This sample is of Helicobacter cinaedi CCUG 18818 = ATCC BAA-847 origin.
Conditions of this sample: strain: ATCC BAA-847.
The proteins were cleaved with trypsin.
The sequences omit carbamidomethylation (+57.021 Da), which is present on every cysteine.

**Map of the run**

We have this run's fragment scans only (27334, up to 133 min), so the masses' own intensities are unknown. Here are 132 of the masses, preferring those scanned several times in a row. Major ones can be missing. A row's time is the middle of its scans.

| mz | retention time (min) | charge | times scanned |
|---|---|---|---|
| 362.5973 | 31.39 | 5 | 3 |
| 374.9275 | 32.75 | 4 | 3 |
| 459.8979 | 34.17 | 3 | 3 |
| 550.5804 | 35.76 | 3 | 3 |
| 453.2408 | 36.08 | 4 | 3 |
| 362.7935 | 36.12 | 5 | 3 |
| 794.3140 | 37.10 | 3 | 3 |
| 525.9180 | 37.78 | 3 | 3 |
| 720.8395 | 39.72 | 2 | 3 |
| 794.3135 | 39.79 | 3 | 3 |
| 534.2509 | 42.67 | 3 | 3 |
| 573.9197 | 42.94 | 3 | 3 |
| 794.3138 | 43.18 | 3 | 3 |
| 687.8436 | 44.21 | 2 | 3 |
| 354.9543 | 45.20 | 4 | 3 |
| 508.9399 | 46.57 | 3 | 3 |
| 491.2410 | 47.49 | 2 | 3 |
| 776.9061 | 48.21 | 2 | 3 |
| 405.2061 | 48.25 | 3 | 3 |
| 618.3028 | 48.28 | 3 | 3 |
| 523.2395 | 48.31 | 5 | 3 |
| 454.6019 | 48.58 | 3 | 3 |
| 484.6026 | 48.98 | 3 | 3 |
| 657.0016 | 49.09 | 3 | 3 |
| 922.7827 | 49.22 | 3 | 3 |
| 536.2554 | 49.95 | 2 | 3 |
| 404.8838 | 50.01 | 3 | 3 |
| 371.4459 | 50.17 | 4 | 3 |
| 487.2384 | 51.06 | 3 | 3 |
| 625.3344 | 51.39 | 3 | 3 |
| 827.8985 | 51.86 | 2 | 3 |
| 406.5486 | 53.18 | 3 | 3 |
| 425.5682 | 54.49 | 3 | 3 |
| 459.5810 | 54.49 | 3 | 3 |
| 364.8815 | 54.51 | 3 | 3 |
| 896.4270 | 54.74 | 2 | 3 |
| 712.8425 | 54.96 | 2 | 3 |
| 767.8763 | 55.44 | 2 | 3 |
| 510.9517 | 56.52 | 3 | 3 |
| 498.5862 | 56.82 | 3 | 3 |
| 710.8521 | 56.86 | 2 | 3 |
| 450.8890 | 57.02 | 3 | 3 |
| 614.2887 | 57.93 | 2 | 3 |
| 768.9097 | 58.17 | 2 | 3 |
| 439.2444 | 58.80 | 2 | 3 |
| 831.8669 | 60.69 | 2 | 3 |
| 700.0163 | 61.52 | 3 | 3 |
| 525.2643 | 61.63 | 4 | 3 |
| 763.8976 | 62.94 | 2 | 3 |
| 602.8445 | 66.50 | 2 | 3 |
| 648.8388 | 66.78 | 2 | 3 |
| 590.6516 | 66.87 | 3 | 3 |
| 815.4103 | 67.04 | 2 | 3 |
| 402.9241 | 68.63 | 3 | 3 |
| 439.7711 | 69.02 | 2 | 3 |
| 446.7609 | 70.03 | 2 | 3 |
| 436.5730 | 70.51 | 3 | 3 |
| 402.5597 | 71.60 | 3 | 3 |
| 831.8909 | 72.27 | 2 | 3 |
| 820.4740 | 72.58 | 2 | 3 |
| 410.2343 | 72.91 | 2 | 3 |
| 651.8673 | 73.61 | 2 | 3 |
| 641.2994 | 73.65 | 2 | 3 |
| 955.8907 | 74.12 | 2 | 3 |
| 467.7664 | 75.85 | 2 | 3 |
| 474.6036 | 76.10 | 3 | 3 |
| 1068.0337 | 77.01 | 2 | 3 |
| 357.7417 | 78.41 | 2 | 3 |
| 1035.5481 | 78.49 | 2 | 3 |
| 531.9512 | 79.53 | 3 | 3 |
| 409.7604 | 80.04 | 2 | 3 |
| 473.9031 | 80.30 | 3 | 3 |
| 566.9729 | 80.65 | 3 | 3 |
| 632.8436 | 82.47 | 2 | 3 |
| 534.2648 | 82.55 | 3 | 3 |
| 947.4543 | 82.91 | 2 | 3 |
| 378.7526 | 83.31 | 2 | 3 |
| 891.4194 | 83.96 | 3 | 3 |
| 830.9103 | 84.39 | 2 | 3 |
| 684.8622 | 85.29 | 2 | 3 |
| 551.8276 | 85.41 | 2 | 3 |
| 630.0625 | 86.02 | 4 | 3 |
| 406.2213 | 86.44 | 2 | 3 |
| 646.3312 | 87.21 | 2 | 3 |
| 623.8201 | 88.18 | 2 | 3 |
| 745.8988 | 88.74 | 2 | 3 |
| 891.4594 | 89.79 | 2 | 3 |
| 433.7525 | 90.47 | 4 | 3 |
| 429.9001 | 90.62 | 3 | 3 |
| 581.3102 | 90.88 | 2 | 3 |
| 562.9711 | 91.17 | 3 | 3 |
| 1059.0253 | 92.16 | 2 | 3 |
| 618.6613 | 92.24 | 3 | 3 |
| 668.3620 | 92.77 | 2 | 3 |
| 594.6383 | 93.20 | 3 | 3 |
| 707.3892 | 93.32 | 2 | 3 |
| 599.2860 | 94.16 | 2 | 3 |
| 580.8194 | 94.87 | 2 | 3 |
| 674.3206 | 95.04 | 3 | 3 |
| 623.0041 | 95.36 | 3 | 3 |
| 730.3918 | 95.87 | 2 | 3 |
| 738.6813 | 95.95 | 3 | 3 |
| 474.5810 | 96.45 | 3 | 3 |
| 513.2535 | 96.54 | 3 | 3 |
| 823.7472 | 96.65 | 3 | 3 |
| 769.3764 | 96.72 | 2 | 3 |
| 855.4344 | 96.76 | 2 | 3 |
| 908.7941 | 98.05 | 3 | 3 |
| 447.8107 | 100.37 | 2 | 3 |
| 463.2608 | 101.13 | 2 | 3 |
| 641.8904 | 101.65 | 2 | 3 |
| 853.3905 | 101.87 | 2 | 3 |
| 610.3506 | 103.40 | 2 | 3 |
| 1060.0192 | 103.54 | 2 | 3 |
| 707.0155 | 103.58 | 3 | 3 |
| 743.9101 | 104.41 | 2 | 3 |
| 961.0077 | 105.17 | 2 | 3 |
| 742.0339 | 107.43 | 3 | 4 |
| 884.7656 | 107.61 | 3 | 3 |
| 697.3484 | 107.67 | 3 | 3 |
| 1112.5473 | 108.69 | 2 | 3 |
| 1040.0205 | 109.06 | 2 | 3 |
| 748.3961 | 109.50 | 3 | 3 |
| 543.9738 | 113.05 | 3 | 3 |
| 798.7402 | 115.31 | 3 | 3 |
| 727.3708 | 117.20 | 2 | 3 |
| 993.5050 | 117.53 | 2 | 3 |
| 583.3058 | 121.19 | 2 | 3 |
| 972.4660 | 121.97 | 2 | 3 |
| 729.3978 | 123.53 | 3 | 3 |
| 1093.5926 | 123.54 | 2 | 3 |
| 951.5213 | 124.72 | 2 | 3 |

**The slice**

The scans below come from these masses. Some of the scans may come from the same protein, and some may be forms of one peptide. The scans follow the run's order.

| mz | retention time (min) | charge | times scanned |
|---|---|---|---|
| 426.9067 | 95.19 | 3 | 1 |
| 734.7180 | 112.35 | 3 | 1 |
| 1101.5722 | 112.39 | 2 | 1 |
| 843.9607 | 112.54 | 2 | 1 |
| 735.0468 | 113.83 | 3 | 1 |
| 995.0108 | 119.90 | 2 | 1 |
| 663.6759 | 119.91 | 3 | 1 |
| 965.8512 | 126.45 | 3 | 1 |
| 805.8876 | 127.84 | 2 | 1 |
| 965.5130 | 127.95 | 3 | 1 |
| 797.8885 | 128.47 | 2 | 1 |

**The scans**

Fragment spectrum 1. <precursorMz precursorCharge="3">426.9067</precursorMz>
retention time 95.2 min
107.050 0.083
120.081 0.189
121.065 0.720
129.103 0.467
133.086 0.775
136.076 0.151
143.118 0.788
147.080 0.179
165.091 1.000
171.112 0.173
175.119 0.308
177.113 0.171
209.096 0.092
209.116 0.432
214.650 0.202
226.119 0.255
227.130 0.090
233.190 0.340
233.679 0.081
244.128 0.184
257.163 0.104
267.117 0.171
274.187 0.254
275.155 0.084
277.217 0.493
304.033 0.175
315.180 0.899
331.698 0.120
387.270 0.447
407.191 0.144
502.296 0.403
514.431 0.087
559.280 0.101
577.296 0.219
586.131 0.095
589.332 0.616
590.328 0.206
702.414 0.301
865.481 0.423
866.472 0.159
Interpreted peaks:
175.119: y1 +R
274.187: y2 +V
387.270: y3 +I
502.296: y4 +D
589.332: y5 +S
702.414: y6 +L
865.481: y7 +Y
171.112: b2 +GL
577.296: b5 +DKY
257.163: y2-NH3
143.118: a2
407.191: internal DKY
136.076: Imm-Y
Interpretation: GLDKYLSDIVR, secure, 99%
From: Cell shape-determining protein MreB (mreB, A0AAI8MQJ2)

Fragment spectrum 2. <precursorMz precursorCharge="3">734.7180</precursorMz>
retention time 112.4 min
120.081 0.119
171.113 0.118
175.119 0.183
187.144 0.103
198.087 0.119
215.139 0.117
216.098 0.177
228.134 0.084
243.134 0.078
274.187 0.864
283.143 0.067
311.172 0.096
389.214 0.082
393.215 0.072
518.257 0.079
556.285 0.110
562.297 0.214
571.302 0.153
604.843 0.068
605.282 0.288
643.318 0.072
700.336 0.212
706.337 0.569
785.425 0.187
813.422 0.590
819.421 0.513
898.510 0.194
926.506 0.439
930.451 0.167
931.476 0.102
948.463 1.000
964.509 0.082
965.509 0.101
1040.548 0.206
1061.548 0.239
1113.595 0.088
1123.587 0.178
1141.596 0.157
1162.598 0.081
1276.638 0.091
Interpreted peaks:
175.119: y1 +R
274.187: y2 +V
389.214: y3 +D
518.257: y4 +E
706.337: y6 +TS
819.421: y7 +L
948.463: y8 +E
1061.548: y9 +I
1162.598: y10 +T
1276.638: y11 +N
556.285: b5
643.318: b6 +S
700.336: b7 +G
813.422: b8 +L
926.506: b9 +L
1040.548: b10 +N
1141.596: b11 +T
571.302: b11++
930.451: y8-H2O
1123.587: b11-H2O
562.297: b11-H2O++
785.425: a8
898.510: a9
1113.595: a11
171.113: internal GL
187.144: internal TI-CO
198.087: internal NT-H2O
215.139: internal TI
216.098: internal NT
228.134: internal QV
243.134: internal IE
Interpretation: GRDQVSGLLNTIELTSEDVR, secure, 99%
From: Cell shape-determining protein MreB (mreB, A0AAI8MQJ2)

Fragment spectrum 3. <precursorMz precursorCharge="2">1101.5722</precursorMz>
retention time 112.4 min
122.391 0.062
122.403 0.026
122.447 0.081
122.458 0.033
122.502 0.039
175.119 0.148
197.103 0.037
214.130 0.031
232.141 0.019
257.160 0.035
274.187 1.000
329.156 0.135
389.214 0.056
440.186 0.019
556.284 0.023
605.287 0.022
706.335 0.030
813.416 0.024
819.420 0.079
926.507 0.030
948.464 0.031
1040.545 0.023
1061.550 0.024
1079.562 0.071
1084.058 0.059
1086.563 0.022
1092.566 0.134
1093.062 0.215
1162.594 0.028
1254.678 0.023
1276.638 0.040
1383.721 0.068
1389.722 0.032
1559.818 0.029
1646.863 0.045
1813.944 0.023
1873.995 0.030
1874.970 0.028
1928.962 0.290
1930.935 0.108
Same neutral mass as scan 2, in a different charge state and at about the same time. The peaks in common include scan 2's y2, y3, y6, y7, y8, y9, y10 and y11.
Interpreted peaks:
175.119: y1 +R
274.187: y2 +V
389.214: y3 +D
605.287: y5 +SE
706.335: y6 +T
819.420: y7 +L
948.464: y8 +E
1061.550: y9 +I
1162.594: y10 +T
1276.638: y11 +N
1389.722: y12 +L
1559.818: y14 +GL
1646.863: y15 +S
1873.995: y17 +QV
214.130: b2 +GR
329.156: b3 +D
556.284: b5 +QV
813.416: b8 +SGL
926.507: b9 +L
1040.545: b10 +N
1254.678: b12 +TI
1383.721: b13 +E
1813.944: b17
1928.962: b18 +D
257.160: y2-NH3
197.103: b2-NH3
440.186: b4-NH3
1092.566: precursor-H2O++
1093.062: precursor-NH3++
Interpretation: GRDQVSGLLNTIELTSEDVR, secure, 99%
From: Cell shape-determining protein MreB (mreB, A0AAI8MQJ2)

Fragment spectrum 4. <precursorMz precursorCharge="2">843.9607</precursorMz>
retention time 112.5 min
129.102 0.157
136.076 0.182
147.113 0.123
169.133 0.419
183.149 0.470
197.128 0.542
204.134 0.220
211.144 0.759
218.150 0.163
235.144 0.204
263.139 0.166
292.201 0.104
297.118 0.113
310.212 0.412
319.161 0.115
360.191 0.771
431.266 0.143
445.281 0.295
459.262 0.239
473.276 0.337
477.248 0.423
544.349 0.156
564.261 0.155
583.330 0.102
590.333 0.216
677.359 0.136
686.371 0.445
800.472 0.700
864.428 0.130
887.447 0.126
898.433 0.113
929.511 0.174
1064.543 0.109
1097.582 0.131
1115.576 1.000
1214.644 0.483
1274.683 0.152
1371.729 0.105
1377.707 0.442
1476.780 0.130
Interpreted peaks:
147.113: y1 +K
218.150: y2 +A
477.248: y4 +CV
590.333: y5 +L
800.472: y7 +PL
929.511: y8 +E
1115.576: y10 +GE
1214.644: y11 +V
1377.707: y12 +Y
1476.780: y13 +V
211.144: b2 +LP
310.212: b3 +V
473.276: b4 +Y
887.447: b8
1097.582: b10 +PL
129.102: y1-H2O
292.201: b3-H2O
183.149: a2
445.281: a4
169.133: internal PV-CO
197.128: internal PV
235.144: internal VY-CO
263.139: internal VY
360.191: internal PVY
459.262: internal PVYV
583.330: internal PLLCV
136.076: Imm-Y
Interpretation: LPVYVGEEPLLCVAK, secure, 99%
From: Cell shape-determining protein MreB (mreB, A0AAI8MQJ2)

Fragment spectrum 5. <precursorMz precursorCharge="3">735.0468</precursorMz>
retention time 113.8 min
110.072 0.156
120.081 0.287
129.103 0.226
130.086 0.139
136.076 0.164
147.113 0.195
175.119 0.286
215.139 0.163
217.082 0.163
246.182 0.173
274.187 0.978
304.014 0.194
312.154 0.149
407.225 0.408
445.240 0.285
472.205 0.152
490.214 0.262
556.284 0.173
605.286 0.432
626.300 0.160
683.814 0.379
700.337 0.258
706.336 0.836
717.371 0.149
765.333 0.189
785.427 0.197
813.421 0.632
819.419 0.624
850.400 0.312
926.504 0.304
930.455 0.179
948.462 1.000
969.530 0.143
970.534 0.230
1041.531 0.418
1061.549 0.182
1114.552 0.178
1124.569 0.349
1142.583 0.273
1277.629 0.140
Compared with scan 2, the neutral mass is about 0.99 Da heavier. The peaks in common include scan 2's b8, b9, y1, y2, y6, y7, y8 and y9. Shifted by that mass: that scan's b10 to 1041.531, b11 to 1142.583, y11 to 1277.629.
Interpreted peaks:
175.119: y1 +R
274.187: y2 +V
605.286: y5 +SED
706.336: y6 +T
819.419: y7 +L
948.462: y8 +E
1061.549: y9 +I
1277.629: y11 +N[+0.9840]T
556.284: b5
700.337: b7 +SG
813.421: b8 +L
926.504: b9 +L
1041.531: b10 +N[+0.9840]
1142.583: b11 +T
930.455: y8-H2O
1124.569: b11-H2O
785.427: a8
215.139: internal TI
217.082: internal N[+0.9840]T
Interpretation: GRDQVSGLLN[+0.9840]TIELTSEDVR, secure, 99%
From: Cell shape-determining protein MreB (mreB, A0AAI8MQJ2)

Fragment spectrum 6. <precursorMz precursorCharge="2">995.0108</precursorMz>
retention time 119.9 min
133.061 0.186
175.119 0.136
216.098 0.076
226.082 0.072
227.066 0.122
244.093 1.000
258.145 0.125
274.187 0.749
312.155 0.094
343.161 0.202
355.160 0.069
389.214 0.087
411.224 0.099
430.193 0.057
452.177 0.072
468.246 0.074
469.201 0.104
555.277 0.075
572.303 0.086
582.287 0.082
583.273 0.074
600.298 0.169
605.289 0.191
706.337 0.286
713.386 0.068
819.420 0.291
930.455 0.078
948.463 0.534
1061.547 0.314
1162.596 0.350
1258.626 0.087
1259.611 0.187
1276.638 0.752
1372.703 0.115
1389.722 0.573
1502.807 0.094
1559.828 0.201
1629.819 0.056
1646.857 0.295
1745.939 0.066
Against scan 3, this peptide measures about 213.12 Da lighter. Recurring here: scan 3's y7, y8, y9, y10, y11, y12, y14 and y15. Moved by the same mass: that scan's b5 to 343.161 (b3 here), b8 to 600.298 (b6 here), b9 to 713.386 (b7 here).
Interpreted peaks:
175.119: y1 +R
274.187: y2 +V
389.214: y3 +D
605.289: y5 +SE
706.337: y6 +T
819.420: y7 +L
948.463: y8 +E
1061.547: y9 +I
1162.596: y10 +T
1276.638: y11 +N
1389.722: y12 +L
1502.807: y13 +L
1559.828: y14 +G
1646.857: y15 +S
1745.939: y16 +V
244.093: b2 +DQ
343.161: b3 +V
430.193: b4 +S
600.298: b6 +GL
713.386: b7 +L
930.455: y8-H2O
1258.626: y11-H2O
1259.611: y11-NH3
1372.703: y12-NH3
1629.819: y15-NH3
226.082: b2-H2O
227.066: b2-NH3
469.201: b5-H2O
582.287: b6-H2O
583.273: b6-NH3
216.098: a2
572.303: a6
258.145: internal SGL
Interpretation: DQVSGLLNTIELTSEDVR, secure, 99%
From: Cell shape-determining protein MreB (mreB, A0AAI8MQJ2)

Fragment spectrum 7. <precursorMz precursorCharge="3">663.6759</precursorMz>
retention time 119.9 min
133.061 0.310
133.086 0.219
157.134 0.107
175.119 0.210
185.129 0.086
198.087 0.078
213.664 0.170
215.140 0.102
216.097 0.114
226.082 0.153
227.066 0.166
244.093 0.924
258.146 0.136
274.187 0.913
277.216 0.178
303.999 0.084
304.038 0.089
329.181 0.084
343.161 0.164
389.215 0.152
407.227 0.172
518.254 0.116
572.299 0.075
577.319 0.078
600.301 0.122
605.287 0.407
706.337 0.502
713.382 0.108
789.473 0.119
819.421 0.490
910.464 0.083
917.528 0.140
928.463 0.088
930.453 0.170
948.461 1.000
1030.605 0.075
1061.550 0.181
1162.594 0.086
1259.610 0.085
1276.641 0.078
The same neutral mass as scan 6, in a different charge state and at about the same time. Recurring here: scan 6's y3, y5, y6, y7, y8, y9, y10 and y11.
Interpreted peaks:
175.119: y1 +R
274.187: y2 +V
389.215: y3 +D
518.254: y4 +E
605.287: y5 +S
706.337: y6 +T
819.421: y7 +L
948.461: y8 +E
1061.550: y9 +I
1162.594: y10 +T
1276.641: y11 +N
244.093: b2 +DQ
343.161: b3 +V
600.301: b6 +SGL
713.382: b7 +L
928.463: b9 +NT
930.453: y8-H2O
1259.610: y11-NH3
226.082: b2-H2O
227.066: b2-NH3
910.464: b9-H2O
216.097: a2
215.140: internal TI
258.146: internal SGL
329.181: internal LNT
Interpretation: DQVSGLLNTIELTSEDVR, secure, 99%
From: Cell shape-determining protein MreB (mreB, A0AAI8MQJ2)

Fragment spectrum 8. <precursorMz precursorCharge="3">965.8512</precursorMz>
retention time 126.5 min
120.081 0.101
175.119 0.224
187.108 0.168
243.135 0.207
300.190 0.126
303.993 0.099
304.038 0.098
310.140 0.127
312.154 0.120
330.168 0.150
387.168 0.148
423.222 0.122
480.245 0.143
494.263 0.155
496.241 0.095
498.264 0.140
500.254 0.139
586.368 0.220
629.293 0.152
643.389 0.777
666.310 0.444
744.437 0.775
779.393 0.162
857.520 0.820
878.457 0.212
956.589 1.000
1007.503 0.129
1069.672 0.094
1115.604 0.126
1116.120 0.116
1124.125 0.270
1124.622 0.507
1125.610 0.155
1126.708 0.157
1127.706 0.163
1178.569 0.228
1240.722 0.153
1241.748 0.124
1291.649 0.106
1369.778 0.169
Interpreted peaks:
175.119: y1 +R
586.368: y6
643.389: y7 +G
744.437: y8 +T
857.520: y9 +L
956.589: y10 +V
1069.672: y11 +I
1369.778: y14 +ENG
1124.125: y23++
187.108: b2 +SV
300.190: b3 +L
1115.604: y23-NH3++
629.293: b6-H2O
243.135: internal LE
310.140: internal PPD
312.154: internal LES-H2O
330.168: internal LES
423.222: internal PPDL
494.263: internal PPDLA
1124.622: y23++ 13C
Interpretation: SVLESMPPDLAGDIVENGIVLTGGGALIR as its M+2 isotope, probable, 90%
From: Cell shape-determining protein MreB (mreB, A0AAI8MQJ2)

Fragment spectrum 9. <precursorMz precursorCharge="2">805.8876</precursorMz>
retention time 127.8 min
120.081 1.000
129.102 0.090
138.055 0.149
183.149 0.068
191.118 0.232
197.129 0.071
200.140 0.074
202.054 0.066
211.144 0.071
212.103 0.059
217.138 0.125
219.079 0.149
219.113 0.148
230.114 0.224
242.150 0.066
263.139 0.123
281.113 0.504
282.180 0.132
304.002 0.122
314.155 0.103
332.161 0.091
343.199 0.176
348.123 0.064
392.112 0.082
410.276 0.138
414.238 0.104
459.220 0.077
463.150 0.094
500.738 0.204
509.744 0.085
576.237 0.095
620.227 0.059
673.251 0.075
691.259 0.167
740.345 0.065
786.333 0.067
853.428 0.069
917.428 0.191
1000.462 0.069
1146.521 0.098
Interpreted peaks:
281.113: y2 +FD
219.079: b2 +AM[+15.9949]
348.123: b3 +E
463.150: b4 +D
576.237: b5 +L
691.259: b6 +D
917.428: b8 +LL
673.251: b6-H2O
740.345: b7-CH4SO
786.333: b7-H2O
853.428: b8-CH4SO
1000.462: b9-H2O
191.118: internal AF-CO
212.103: internal TQ-H2O
219.113: internal AF
230.114: internal TQ
242.150: internal QL
343.199: internal LTQ
392.112: internal M[+15.9949]ED
414.238: internal TQLA
120.081: Imm-F
Interpretation: AM[+15.9949]EDLDLLTQLAFD, secure, 99%
From: Cell shape-determining protein MreB (mreB, A0AAI8MQJ2)

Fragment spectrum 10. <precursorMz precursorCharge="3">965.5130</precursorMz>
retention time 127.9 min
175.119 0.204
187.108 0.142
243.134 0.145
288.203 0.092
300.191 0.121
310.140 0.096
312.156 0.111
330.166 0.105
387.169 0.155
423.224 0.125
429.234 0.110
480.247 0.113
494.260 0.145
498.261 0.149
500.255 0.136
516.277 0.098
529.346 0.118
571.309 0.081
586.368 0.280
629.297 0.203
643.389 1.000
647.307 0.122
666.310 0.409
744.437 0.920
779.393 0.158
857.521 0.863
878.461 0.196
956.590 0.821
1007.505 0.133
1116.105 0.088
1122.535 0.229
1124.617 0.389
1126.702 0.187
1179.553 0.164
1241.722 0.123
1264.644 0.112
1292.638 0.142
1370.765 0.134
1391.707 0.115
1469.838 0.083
Interpreted peaks:
175.119: y1 +R
288.203: y2 +I
529.346: y5 +GAL
586.368: y6 +G
643.389: y7 +G
744.437: y8 +T
857.521: y9 +L
956.590: y10 +V
1126.702: y12 +GI
1241.722: y13 +N[+0.9840]
1370.765: y14 +E
1469.838: y15 +V
1124.617: y23++
187.108: b2 +SV
300.191: b3 +L
429.234: b4 +E
647.307: b6 +SM
1116.105: y23-NH3++
498.261: b5-H2O
629.297: b6-H2O
243.134: internal LE
310.140: internal PPD
312.156: internal LES-H2O
330.166: internal LES
423.224: internal PPDL
494.260: internal PPDLA
Interpretation: SVLESMPPDLAGDIVEN[+0.9840]GIVLTGGGALIR, secure, 99%
From: Cell shape-determining protein MreB (mreB, A0AAI8MQJ2)

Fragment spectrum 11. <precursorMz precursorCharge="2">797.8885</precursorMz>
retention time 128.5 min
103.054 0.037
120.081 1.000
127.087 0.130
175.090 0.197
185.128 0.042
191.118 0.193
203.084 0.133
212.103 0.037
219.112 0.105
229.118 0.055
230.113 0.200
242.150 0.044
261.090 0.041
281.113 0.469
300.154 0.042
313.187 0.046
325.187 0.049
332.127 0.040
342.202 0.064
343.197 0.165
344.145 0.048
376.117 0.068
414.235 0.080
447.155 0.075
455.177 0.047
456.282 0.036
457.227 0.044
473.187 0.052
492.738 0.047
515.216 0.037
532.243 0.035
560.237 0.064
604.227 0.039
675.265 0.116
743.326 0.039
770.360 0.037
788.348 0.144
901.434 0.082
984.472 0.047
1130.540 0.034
Relative to scan 9, this peptide measures about 16.00 Da lighter. Recurring here: that scan's y2. Moved by the same mass: scan 9's b2 to 203.084, b3 to 332.127, b4 to 447.155, b5 to 560.237, b6 to 675.265.
Interpreted peaks:
281.113: y2 +FD
203.084: b2 +AM
332.127: b3 +E
447.155: b4 +D
560.237: b5 +L
675.265: b6 +D
788.348: b7 +L
901.434: b8 +L
1130.540: b10 +TQ
984.472: b9-H2O
175.090: a2
532.243: a5
185.128: internal LA
191.118: internal AF-CO
212.103: internal TQ-H2O
219.112: internal AF
229.118: internal DL
230.113: internal TQ
242.150: internal QL
261.090: internal ME
313.187: internal QLA
325.187: internal LTQ-H2O
342.202: internal LDL
343.197: internal LTQ
344.145: internal DLD
376.117: internal MED
414.235: internal TQLA
456.282: internal LLTQ
457.227: internal DLDL
473.187: internal EDLD
120.081: Imm-F
Interpretation: AMEDLDLLTQLAFD, secure, 99%
From: Cell shape-determining protein MreB (mreB, A0AAI8MQJ2)

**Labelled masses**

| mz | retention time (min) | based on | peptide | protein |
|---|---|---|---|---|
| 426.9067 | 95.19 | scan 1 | GLDKYLSDIVR | mreB |
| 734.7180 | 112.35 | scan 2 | GRDQVSGLLNTIELTSEDVR | mreB |
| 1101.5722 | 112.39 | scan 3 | GRDQVSGLLNTIELTSEDVR | mreB |
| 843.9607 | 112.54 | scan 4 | LPVYVGEEPLLCVAK | mreB |
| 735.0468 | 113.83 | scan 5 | GRDQVSGLLN[+0.9840]TIELTSEDVR | mreB |
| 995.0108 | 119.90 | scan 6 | DQVSGLLNTIELTSEDVR | mreB |
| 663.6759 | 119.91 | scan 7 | DQVSGLLNTIELTSEDVR | mreB |
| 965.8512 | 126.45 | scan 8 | SVLESMPPDLAGDIVENGIVLTGGGALIR as its M+2 isotope | mreB |
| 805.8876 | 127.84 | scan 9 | AM[+15.9949]EDLDLLTQLAFD | mreB |
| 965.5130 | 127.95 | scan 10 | SVLESMPPDLAGDIVEN[+0.9840]GIVLTGGGALIR | mreB |
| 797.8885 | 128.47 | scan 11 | AMEDLDLLTQLAFD | mreB |

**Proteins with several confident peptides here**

- Scans 1, 2, 3, 4, 5, 6, 7, 8, 9, 10 and 11: 6 peptides of Cell shape-determining protein MreB (mreB, A0AAI8MQJ2). These scans cover residues 237-256, 272-326 and 331-344 of its 344 residues.